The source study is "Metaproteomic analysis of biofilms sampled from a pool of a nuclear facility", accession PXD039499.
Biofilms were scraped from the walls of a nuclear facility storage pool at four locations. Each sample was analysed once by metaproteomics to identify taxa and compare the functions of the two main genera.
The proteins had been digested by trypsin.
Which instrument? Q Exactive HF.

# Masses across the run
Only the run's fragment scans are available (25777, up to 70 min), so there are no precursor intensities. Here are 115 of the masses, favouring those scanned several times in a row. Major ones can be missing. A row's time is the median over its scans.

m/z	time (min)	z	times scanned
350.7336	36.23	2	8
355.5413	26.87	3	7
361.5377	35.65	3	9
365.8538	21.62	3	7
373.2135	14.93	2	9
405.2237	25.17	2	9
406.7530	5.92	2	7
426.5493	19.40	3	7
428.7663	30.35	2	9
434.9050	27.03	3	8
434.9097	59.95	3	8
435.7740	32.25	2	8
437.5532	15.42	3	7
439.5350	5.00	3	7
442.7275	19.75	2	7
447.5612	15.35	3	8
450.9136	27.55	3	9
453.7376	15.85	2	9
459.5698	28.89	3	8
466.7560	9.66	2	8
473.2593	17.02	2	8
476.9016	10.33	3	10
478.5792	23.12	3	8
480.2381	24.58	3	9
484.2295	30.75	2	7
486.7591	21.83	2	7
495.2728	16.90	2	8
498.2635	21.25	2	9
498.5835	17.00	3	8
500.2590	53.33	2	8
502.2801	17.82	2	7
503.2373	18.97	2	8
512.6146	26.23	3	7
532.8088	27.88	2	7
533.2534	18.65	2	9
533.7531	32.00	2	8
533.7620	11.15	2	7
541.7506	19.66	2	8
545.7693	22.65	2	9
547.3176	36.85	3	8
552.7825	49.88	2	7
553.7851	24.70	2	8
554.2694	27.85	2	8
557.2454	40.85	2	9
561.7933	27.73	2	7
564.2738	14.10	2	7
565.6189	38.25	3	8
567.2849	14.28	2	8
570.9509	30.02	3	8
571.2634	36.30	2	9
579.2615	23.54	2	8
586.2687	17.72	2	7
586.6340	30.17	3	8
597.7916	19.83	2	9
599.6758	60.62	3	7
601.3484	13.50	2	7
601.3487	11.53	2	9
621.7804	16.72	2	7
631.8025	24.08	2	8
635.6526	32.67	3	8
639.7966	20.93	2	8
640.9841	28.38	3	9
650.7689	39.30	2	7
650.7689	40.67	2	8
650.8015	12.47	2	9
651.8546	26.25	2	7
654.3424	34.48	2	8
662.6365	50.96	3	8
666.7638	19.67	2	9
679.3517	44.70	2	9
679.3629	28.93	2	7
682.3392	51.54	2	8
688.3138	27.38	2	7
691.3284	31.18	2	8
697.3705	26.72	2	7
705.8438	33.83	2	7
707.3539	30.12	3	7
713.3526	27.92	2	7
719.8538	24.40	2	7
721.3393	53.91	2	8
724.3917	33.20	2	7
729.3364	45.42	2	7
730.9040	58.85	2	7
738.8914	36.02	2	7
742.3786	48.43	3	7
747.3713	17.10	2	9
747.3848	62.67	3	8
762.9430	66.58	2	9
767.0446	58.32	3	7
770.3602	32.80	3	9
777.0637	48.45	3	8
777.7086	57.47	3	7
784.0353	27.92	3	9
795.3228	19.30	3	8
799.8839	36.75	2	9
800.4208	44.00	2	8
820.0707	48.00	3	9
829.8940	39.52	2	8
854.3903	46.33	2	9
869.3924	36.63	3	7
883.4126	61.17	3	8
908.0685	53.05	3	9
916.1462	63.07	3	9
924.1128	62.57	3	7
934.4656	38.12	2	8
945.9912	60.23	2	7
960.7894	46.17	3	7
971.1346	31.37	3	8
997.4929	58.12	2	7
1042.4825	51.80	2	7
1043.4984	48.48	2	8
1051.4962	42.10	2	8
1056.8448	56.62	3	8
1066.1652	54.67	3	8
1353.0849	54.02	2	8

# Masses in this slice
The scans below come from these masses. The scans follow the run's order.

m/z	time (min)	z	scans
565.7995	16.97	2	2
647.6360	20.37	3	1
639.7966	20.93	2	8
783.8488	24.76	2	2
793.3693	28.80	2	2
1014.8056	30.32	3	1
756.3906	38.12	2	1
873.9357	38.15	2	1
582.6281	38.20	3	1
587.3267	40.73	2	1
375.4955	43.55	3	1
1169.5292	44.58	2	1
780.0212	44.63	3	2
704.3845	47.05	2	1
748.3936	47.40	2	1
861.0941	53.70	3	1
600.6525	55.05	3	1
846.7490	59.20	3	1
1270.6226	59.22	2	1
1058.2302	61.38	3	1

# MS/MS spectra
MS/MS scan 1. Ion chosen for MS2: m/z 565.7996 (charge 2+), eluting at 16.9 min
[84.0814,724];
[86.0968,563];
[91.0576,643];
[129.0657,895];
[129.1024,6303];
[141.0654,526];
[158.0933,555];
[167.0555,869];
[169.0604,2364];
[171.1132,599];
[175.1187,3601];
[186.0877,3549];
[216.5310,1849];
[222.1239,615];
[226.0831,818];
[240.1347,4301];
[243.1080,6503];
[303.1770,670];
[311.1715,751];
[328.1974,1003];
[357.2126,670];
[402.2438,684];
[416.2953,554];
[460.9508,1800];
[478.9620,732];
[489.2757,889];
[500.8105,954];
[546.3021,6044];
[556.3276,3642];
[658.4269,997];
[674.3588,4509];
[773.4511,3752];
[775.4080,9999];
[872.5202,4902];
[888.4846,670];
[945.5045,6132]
Fragment assignments: 775.4080 (y8) | 243.1080 (b3) | 945.5045 (y10) | 546.3021 (y6) | 674.3588 (y7) | 175.1187 (y1) | 186.0877 (b2) | 169.0604 (b2-NH3) | 129.0657 (int GA) | 489.2757 (y5) | 226.0831 (b3-NH3) | 402.2438 (y4) | 303.1770 (y3) | 888.4846 (y9) | 171.1132 (int GL) | 86.0968 (imm. L/I) | 158.0933 (a2)
Candidate sequences:
1. GQGLTQGSVGAR (prob. 0.99)

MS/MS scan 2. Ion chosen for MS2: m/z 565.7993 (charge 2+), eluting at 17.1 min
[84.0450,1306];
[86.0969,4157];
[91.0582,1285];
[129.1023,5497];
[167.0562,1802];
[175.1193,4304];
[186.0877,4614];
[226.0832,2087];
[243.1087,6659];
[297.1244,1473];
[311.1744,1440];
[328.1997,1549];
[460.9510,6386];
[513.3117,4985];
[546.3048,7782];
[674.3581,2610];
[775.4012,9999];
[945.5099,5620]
The same precursor as scan 1 and at about the same time. The peaks in common include that scan's b2, b3, y1, y6, y7, y8 and y10.
Fragment assignments: 775.4012 (y8) | 546.3048 (y6) | 243.1087 (b3) | 945.5099 (y10) | 186.0877 (b2) | 175.1193 (y1) | 86.0969 (imm. L/I) | 674.3581 (y7) | 226.0832 (b3-NH3) | 84.0450 (imm. Q-NH3)
Candidate sequences:
1. GQGLTQGSVGAR (prob. 0.99)

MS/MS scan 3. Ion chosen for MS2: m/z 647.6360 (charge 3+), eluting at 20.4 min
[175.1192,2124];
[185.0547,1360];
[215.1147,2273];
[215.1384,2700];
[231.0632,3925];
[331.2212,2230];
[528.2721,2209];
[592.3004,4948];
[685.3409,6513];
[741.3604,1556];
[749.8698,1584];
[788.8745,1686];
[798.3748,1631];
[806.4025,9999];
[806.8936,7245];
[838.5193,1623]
Fragment assignments: 685.3409 (y12^2) | 592.3004 (y11^2) | 231.0632 (b2) | 215.1147 (y3-NH3^2) | 331.2212 (y2) | 528.2721 (y10^2) | 175.1192 (y1)
Candidate sequences:
1. DDVNQWQSAHAAATDRR (prob. 0.90)

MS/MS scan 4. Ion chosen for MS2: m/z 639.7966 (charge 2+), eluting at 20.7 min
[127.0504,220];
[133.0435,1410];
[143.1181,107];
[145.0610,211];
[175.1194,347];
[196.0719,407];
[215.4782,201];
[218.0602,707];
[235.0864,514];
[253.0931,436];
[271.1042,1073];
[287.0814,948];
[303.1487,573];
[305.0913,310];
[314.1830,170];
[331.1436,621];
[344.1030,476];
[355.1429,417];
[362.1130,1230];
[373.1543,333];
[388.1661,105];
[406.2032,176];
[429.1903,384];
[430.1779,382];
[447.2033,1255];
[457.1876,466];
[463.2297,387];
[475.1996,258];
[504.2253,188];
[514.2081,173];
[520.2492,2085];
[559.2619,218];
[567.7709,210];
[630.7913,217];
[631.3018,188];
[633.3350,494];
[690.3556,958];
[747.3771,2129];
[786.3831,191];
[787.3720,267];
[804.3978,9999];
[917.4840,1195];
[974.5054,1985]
Fragment assignments: 804.3978 (y10) | 747.3771 (y9) | 520.2492 (y6) | 974.5054 (y12) | 133.0435 (imm. C(cam)) | 447.2033 (a5) | 362.1130 (b4) | 917.4840 (y11) | 690.3556 (y8) | 287.0814 (b3-H2O) | 218.0602 (int C(cam)G) | 331.1436 (int C(cam)GI) | 633.3350 (y7) | 344.1030 (b4-H2O) | 457.1876 (b5-H2O) | 463.2297 (y5) | 175.1194 (y1) | 305.0913 (b3) | 787.3720 (y10-NH3) | 475.1996 (b5) | 127.0504 (b2-H2O) | 559.2619 (y13-NH3^2) | 630.7913 (parent-H2O^2) | 145.0610 (b2) | 567.7709 (y13^2) | 786.3831 (y10-H2O) | 406.2032 (y4) | 514.2081 (b6-H2O) | 388.1661 (int C(cam)GIG)
Candidate sequences:
1. GSC(cam)GIGGGIGGGSSR (prob. 0.99)

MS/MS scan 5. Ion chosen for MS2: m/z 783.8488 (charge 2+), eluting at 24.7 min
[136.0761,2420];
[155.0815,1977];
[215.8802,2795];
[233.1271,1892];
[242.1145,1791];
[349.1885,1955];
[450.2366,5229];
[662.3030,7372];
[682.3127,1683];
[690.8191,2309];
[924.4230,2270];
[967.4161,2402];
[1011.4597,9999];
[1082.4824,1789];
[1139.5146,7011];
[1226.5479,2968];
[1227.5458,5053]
Fragment assignments: 1011.4597 (y9) | 662.3030 (y13^2) | 1139.5146 (y11) | 450.2366 (y4) | 1226.5479 (y12) | 690.8191 (y14^2) | 924.4230 (y8) | 155.0815 (int GP) | 349.1885 (y3) | 242.1145 (int GPS) | 1082.4824 (y10)
Candidate sequences:
1. DAGPSGASC(cam)QSVTAMK (prob. 0.99)

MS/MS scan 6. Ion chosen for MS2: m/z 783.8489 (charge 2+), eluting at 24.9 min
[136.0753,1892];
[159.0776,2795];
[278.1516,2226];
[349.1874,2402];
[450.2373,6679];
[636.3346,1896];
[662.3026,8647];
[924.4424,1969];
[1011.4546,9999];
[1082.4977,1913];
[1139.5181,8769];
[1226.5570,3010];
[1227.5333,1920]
Same precursor as scan 5 and at about the same time. The peaks in common include that scan's y3, y4, y8, y9, y10, y11, y12 and y13^2.
Fragment assignments: 1011.4546 (y9) | 1139.5181 (y11) | 662.3026 (y13^2) | 450.2373 (y4) | 1226.5570 (y12) | 159.0776 (a2) | 349.1874 (y3) | 278.1516 (y2) | 924.4424 (y8) | 1082.4977 (y10) | 636.3346 (y6)
Candidate sequences:
1. DAGPSGASC(cam)QSVTAMK (prob. 0.99)

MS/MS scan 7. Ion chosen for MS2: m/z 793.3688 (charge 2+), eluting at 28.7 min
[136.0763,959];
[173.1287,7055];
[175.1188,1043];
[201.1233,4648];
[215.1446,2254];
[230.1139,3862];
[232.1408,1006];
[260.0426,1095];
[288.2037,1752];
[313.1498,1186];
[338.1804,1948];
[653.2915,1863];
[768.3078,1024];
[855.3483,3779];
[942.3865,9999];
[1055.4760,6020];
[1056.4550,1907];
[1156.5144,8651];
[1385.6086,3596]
Fragment assignments: 942.3865 (y8) | 1156.5144 (y10) | 173.1287 (a2) | 1055.4760 (y9) | 201.1233 (b2) | 230.1139 (int TQ) | 855.3483 (y7) | 1385.6086 (y12) | 653.2915 (y5) | 175.1188 (y1) | 768.3078 (y6) | 232.1408 (y2) | 136.0763 (imm. Y)
Candidate sequences:
1. TVTQTLSSDEYEGR (prob. 0.99)

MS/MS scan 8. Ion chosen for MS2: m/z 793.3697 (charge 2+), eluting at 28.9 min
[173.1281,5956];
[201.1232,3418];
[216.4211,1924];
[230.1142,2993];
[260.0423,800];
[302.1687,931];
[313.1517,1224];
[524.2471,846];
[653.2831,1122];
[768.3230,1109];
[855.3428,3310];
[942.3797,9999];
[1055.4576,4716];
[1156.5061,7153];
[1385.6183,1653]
The same precursor as scan 7 and at about the same time. Recurring here: scan 7's b2, y5, y6, y7, y8, y9, y10 and y12.
Fragment assignments: 942.3797 (y8) | 1156.5061 (y10) | 173.1281 (a2) | 1055.4576 (y9) | 201.1232 (b2) | 855.3428 (y7) | 230.1142 (int TQ) | 1385.6183 (y12) | 653.2831 (y5) | 768.3230 (y6) | 302.1687 (b3) | 524.2471 (y4)
Candidate sequences:
1. TVTQTLSSDEYEGR (prob. 0.99)

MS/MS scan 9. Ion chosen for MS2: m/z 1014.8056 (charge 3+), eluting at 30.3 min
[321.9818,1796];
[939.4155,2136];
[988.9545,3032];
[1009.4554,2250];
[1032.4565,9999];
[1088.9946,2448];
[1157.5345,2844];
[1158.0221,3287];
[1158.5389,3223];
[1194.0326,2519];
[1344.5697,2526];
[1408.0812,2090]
Fragment assignments: nothing assigned
Candidate sequences: no reliable match

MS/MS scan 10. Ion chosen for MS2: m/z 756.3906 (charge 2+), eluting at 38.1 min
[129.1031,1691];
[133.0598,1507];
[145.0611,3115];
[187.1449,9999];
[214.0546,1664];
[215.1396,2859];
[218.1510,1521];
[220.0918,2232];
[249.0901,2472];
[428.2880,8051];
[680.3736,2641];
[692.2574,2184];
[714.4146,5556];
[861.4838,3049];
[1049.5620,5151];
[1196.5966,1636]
Fragment assignments: 187.1449 (a2) | 428.2880 (y4) | 714.4146 (y8) | 1049.5620 (y11) | 861.4838 (y9) | 215.1396 (b2) | 249.0901 (int TM(ox)) | 129.1031 (y1-H2O) | 1196.5966 (y12) | 218.1510 (y2)
Candidate sequences:
1. TITM(ox)STFGASAPLAK (prob. 0.99)

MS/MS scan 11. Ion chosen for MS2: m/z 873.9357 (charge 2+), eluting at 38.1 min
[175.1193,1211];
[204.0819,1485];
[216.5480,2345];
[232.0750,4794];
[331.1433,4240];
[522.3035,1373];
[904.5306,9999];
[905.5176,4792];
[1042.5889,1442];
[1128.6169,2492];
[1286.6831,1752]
Fragment assignments: 904.5306 (y8) | 232.0750 (b2) | 331.1433 (b3) | 1128.6169 (y10) | 1286.6831 (y12) | 204.0819 (a2) | 522.3035 (y4) | 175.1193 (y1)
Candidate sequences:
1. C(cam)AVESASHPTALIFSR picked at isotope +1 (prob. 0.90)

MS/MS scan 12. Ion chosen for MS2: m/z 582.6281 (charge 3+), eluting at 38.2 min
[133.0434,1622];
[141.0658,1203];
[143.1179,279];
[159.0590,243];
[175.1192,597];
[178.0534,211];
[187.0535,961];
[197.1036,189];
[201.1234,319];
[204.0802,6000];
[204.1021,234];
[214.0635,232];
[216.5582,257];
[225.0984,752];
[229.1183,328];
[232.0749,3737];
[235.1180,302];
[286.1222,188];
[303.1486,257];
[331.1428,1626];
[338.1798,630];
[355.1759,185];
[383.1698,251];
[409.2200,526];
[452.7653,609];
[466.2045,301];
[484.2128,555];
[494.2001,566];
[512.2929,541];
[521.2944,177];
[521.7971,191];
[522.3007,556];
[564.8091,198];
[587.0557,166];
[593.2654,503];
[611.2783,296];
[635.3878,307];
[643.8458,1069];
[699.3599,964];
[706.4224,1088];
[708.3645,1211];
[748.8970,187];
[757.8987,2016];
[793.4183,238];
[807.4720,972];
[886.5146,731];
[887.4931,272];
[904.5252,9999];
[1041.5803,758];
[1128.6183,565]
Fragment assignments: 904.5252 (y8) | 204.0802 (a2) | 232.0749 (b2) | 757.8987 (y14^2) | 331.1428 (b3) | 133.0434 (a1) | 708.3645 (y13^2) | 706.4224 (y6) | 643.8458 (y12^2) | 807.4720 (y7) | 699.3599 (y13-H2O^2) | 1041.5803 (y9) | 225.0984 (int SH) | 886.5146 (y8-H2O) | 452.7653 (y8^2) | 175.1192 (y1) | 1128.6183 (y10) | 522.3007 (y4) | 512.2929 (y9-H2O^2) | 409.2200 (y3) | 229.1183 (int VE) | 201.1234 (int VE-CO) | 635.3878 (y5) | 235.1180 (int HP) | 887.4931 (y8-NH3) | 303.1486 (a3) | 383.1698 (int SASH) | 793.4183 (y15^2) | 214.0635 (b2-H2O) | 564.8091 (y10^2) | 521.7971 (y9^2+i) | 197.1036 (int SH-CO) | 748.8970 (y14-H2O^2) | 521.2944 (y9^2)
Candidate sequences:
1. C(cam)AVESASHPTALIFSR (prob. 0.99)

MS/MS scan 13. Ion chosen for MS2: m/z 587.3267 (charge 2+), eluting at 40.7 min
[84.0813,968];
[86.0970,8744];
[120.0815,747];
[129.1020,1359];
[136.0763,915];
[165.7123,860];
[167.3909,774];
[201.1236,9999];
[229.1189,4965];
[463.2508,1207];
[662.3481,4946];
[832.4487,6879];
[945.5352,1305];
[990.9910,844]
Fragment assignments: 201.1236 (a2) | 86.0970 (imm. L/I) | 832.4487 (y9) | 229.1189 (b2) | 662.3481 (y7) | 129.1020 (y1-H2O) | 945.5352 (y10) | 463.2508 (y5) | 84.0813 (imm. K-NH3)
Candidate sequences:
1. DIIGIAQTGTGK (prob. 0.30)
2. DLLGIAQTGTGK (prob. 0.30)
3. DLIGIAQTGTGK (prob. 0.30)

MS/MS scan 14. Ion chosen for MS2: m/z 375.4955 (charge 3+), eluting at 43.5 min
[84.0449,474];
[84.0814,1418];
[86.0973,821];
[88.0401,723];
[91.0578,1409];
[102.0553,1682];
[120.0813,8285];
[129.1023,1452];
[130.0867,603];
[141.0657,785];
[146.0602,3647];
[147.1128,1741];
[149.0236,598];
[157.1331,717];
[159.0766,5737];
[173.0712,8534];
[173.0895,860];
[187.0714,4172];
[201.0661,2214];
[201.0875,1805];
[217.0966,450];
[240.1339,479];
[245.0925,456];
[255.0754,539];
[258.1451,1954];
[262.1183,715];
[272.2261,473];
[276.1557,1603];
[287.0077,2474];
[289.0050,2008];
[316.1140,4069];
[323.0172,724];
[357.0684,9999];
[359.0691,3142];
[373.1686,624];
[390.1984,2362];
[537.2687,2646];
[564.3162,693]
Fragment assignments: nothing assigned
Candidate sequences: unidentified

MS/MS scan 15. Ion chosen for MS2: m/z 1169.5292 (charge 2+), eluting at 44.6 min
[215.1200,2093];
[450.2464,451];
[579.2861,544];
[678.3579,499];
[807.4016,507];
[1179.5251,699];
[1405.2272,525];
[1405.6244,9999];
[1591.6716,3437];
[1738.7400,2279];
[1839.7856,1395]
Fragment assignments: 1405.6244 (y11) | 1591.6716 (y13) | 1738.7400 (y14) | 1839.7856 (y15) | 1179.5251 (y9) | 579.2861 (y4) | 807.4016 (y6) | 678.3579 (y5) | 450.2464 (y3)
Candidate sequences:
1. LEAGQTFGEPENEEEVEFQR (prob. 0.90)

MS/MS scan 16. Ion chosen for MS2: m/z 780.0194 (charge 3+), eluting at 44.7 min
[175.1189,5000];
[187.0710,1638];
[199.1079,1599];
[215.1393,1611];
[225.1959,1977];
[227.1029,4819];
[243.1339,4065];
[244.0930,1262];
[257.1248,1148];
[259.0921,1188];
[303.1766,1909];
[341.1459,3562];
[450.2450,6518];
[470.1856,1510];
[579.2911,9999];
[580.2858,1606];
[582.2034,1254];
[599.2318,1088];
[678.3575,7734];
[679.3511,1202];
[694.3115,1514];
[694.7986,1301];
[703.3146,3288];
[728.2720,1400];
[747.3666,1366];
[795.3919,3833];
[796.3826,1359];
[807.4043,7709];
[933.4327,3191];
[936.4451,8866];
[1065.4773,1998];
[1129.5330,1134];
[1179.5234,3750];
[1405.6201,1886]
Same neutral mass as scan 15, at another charge and at about the same time. Recurring here: that scan's y3, y4, y5, y6, y9 and y11.
Fragment assignments: 579.2911 (y4) | 936.4451 (y7) | 678.3575 (y5) | 807.4043 (y6) | 450.2450 (y3) | 175.1189 (y1) | 227.1029 (int EP) | 243.1339 (b2) | 1179.5234 (y9) | 341.1459 (int PEN) | 703.3146 (y11^2) | 933.4327 (b9) | 1065.4773 (y8) | 303.1766 (y2) | 1405.6201 (y11) | 187.0710 (int GE) | 215.1393 (a2) | 199.1079 (int EP-CO) | 694.3115 (y11-H2O^2) | 470.1856 (int EPEN) | 728.2720 (int PENEEE) | 747.3666 (b7) | 694.7986 (y11-NH3^2) | 244.0930 (int EN) | 259.0921 (int EE) | 257.1248 (int AGQ) | 599.2318 (int PENEE)
Candidate sequences:
1. LEAGQTFGEPENEEEVEFQR (prob. 0.99)

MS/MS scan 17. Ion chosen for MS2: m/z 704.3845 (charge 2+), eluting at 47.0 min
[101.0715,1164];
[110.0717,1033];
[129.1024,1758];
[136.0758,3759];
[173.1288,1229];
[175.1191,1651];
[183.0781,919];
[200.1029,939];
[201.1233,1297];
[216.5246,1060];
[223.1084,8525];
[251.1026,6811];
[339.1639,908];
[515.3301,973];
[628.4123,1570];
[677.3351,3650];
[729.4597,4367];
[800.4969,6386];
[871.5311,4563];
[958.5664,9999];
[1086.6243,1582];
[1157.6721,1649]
Fragment assignments: 958.5664 (y9) | 223.1084 (a2) | 251.1026 (b2) | 800.4969 (y7) | 871.5311 (y8) | 729.4597 (y6) | 136.0758 (imm. Y) | 175.1191 (y1) | 1157.6721 (y11) | 1086.6243 (y10) | 628.4123 (y5) | 101.0715 (imm. Q) | 515.3301 (y4) | 200.1029 (int AQ)
Candidate sequences:
1. SYAQSAATLNLLR (prob. 0.99)

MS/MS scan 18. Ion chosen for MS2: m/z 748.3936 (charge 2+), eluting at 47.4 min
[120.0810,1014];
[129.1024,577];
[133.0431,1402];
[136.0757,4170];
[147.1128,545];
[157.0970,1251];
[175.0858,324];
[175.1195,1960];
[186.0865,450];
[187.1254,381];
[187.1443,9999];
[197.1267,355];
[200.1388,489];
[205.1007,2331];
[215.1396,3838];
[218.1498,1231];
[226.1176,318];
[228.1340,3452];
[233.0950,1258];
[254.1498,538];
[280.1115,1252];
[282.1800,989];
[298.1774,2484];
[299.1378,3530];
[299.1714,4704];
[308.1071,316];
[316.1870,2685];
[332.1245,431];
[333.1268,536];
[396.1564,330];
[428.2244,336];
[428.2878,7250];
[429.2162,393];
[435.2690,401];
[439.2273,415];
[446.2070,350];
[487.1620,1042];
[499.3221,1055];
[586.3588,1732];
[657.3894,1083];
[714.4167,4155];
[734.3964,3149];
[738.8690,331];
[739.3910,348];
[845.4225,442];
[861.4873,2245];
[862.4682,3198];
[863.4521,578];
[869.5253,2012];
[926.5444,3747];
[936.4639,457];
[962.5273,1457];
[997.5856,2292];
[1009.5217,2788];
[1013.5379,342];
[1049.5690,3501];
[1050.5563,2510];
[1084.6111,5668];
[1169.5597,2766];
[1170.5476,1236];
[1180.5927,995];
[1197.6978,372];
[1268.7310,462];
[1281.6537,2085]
Against scan 10, the neutral mass is about 15.99 Da lighter. The peaks in common include scan 10's b2, y2, y4, y8, y9 and y11. Shifted by that mass: scan 10's y12 to 1180.5927.
Fragment assignments: 187.1443 (a2) | 428.2878 (y4) | 714.4167 (y8) | 215.1396 (b2) | 1049.5690 (y11) | 316.1870 (b3) | 298.1774 (b3-H2O) | 205.1007 (int TM-CO) | 861.4873 (y9) | 1281.6537 (y13) | 586.3588 (y6) | 962.5273 (y10) | 233.0950 (int TM) | 218.1498 (y2) | 657.3894 (y7) | 499.3221 (y5) | 120.0810 (imm. F) | 1180.5927 (y12) | 282.1800 (int APL) | 129.1024 (y1-H2O) | 147.1128 (y1) | 200.1388 (y2-H2O) | 429.2162 (b4-H2O) | 197.1267 (b2-H2O) | 739.3910 (parent-H2O^2)
Candidate sequences:
1. TITMSTFGASAPLAK (prob. 0.99)

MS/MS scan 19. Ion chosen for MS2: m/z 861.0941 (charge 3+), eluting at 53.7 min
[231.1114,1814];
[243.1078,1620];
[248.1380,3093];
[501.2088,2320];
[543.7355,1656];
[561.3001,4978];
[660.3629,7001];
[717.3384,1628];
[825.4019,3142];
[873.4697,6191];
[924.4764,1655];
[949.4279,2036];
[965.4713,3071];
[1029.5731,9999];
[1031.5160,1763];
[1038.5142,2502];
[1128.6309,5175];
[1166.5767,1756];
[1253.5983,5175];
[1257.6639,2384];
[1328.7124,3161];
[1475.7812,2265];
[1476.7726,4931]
Fragment assignments: 1029.5731 (y10) | 660.3629 (y6) | 873.4697 (y8) | 1128.6309 (y11) | 561.3001 (y5) | 1476.7726 (y14+i) | 1328.7124 (y13) | 248.1380 (a2) | 1257.6639 (y12) | 501.2088 (b4-NH3) | 1475.7812 (y14) | 1031.5160 (y20^2) | 543.7355 (b10-H2O^2) | 243.1078 (int NQ)
Candidate sequences:
1. QFNQASYGAHFAEVGVNVVTGEVR picked at isotope +2 (prob. 0.85)

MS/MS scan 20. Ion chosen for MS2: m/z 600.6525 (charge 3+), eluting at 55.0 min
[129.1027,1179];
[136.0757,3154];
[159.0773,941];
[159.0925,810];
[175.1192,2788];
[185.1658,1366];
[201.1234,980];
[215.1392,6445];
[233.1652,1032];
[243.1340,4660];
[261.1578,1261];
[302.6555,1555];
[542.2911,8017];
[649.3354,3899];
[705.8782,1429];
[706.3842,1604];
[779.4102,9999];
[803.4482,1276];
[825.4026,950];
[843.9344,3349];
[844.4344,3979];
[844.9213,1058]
Fragment assignments: 779.4102 (y12^2) | 542.2911 (y8^2) | 215.1392 (a2) | 243.1340 (b2) | 844.4344 (y13^2+i) | 649.3354 (y10^2) | 843.9344 (y13^2) | 136.0757 (imm. Y) | 175.1192 (y1) | 706.3842 (y11^2+i) | 705.8782 (y11^2) | 261.1578 (int FL) | 233.1652 (int FL-CO) | 825.4026 (y6-NH3)
Candidate sequences:
1. IEFLVDQLYAYNRR (prob. 0.90)

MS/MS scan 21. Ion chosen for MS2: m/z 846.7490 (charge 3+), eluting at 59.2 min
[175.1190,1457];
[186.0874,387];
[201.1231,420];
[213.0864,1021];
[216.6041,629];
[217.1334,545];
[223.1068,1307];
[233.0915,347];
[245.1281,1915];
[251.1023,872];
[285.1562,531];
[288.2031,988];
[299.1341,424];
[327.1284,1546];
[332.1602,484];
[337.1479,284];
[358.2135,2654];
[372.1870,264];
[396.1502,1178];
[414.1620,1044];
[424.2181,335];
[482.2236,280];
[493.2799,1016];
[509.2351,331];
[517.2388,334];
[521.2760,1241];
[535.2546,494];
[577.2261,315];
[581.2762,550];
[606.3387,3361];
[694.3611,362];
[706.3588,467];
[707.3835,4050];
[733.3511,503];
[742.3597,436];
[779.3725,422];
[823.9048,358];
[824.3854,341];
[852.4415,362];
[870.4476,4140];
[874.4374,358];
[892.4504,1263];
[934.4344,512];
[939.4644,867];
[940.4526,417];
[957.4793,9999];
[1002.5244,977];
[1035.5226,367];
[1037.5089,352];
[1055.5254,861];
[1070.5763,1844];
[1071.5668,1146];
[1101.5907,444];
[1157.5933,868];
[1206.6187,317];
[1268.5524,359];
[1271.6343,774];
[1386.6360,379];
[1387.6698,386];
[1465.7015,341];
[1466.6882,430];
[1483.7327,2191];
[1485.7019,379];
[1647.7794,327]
Fragment assignments: 957.4793 (y8) | 870.4476 (y7) | 707.3835 (y6) | 606.3387 (y5) | 358.2135 (int PFL) | 1483.7327 (y13) | 245.1281 (int PF) | 1070.5763 (y9) | 327.1284 (int PDN) | 175.1190 (y1) | 223.1068 (a2) | 892.4504 (b8) | 521.2760 (int PFLY) | 414.1620 (int PDNS) | 213.0864 (int PD) | 288.2031 (y2) | 251.1023 (b2) | 1157.5933 (y10) | 939.4644 (y8-H2O) | 1055.5254 (b9) | 1271.6343 (y11) | 217.1334 (int PF-CO) | 285.1562 (int VGQ) | 733.3511 (y13-H2O^2) | 535.2546 (b5) | 332.1602 (b3-H2O) | 742.3597 (y13^2) | 1466.6882 (y13-NH3) | 779.3725 (b7) | 201.1231 (int SL) | 940.4526 (y8-NH3) | 186.0874 (int GQ) | 852.4415 (y7-H2O) | 823.9048 (y14^2) | 874.4374 (b8-H2O) | 1037.5089 (b9-H2O) | 233.0915 (b2-H2O) | 1465.7015 (y13-H2O) | 517.2388 (b5-H2O) | 372.1870 (int SVGQ)
Candidate sequences:
1. YSVGQPFLYPDNSLSYTGNFLR (prob. 0.99)

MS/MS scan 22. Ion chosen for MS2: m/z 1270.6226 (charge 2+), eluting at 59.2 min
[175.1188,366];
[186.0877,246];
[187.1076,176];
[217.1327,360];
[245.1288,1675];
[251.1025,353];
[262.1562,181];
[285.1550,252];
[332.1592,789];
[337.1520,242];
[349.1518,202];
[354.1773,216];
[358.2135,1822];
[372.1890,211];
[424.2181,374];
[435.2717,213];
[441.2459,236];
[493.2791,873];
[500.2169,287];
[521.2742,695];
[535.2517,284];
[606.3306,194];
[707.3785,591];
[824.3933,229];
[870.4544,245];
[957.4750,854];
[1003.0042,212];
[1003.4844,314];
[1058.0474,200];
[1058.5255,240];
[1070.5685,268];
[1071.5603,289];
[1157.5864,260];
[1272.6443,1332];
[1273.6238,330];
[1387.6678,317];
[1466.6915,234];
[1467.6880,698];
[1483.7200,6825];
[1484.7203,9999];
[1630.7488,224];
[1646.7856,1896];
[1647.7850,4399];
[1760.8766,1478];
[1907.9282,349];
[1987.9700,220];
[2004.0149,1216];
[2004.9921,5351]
Fragment assignments: 1484.7203 (y13) | 2004.9921 (y17) | 1647.7850 (y14) | 358.2135 (int PFL) | 245.1288 (int PF) | 1760.8766 (y15) | 1272.6443 (y11) | 957.4750 (y8) | 332.1592 (b3-H2O) | 1467.6880 (y13-NH3) | 707.3785 (y6) | 175.1188 (y1) | 217.1327 (int PF-CO) | 251.1025 (b2) | 1907.9282 (y16) | 1387.6678 (y12) | 535.2517 (b5) | 1070.5685 (y9) | 1157.5864 (y10) | 285.1550 (int VGQ) | 186.0877 (int GQ) | 870.4544 (y7) | 1058.5255 (y18-NH3^2) | 1466.6915 (y13-H2O) | 824.3933 (y14^2) | 1630.7488 (y14-NH3) | 1987.9700 (y17-NH3) | 435.2717 (y3) | 1003.0042 (y17^2) | 372.1890 (int SVGQ) | 606.3306 (y5) | 187.1076 (int SV)
Candidate sequences:
1. YSVGQPFLYPDN(deam)SLSYTGNFLR picked at isotope +1 (prob. 0.90)

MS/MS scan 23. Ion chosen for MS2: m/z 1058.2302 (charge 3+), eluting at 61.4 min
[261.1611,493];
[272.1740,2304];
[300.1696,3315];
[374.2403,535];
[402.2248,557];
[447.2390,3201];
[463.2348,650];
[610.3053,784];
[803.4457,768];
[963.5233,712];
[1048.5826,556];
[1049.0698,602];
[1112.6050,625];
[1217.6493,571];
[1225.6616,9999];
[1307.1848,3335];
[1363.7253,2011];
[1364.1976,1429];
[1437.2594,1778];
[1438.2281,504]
Fragment assignments: 1225.6616 (y22^2) | 1307.1848 (y23^2) | 300.1696 (b2) | 447.2390 (b3) | 272.1740 (a2) | 1363.7253 (y24^2) | 1437.2594 (y25^2) | 803.4457 (y6) | 963.5233 (y17^2) | 1112.6050 (y20^2) | 402.2248 (y6^2) | 1048.5826 (y19^2) | 374.2403 (int LFI) | 261.1611 (int LF)
Candidate sequences:
1. WLFIYPEQGIATVNELALPVDRPVEFR (prob. 0.90)

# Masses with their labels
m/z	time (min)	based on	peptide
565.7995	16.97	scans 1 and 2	GQGLTQGSVGAR
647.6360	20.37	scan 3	DDVNQWQSAHAAATDRR
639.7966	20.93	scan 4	GSC(cam)GIGGGIGGGSSR
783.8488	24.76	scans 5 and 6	DAGPSGASC(cam)QSVTAMK
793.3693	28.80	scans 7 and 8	TVTQTLSSDEYEGR
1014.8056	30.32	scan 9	unassigned
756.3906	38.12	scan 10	TITM(ox)STFGASAPLAK
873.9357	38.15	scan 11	C(cam)AVESASHPTALIFSR picked at isotope +1
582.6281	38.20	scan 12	C(cam)AVESASHPTALIFSR
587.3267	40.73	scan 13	DIIGIAQTGTGK (I or L uncertain)
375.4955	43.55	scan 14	unassigned
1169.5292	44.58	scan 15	LEAGQTFGEPENEEEVEFQR
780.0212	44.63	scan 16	LEAGQTFGEPENEEEVEFQR
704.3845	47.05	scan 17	SYAQSAATLNLLR
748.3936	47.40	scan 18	TITMSTFGASAPLAK
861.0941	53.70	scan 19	QFNQASYGAHFAEVGVNVVTGEVR picked at isotope +2
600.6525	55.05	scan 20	IEFLVDQLYAYNRR
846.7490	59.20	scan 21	YSVGQPFLYPDNSLSYTGNFLR
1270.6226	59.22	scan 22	YSVGQPFLYPDN(deam)SLSYTGNFLR picked at isotope +1
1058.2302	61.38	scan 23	WLFIYPEQGIATVNELALPVDRPVEFR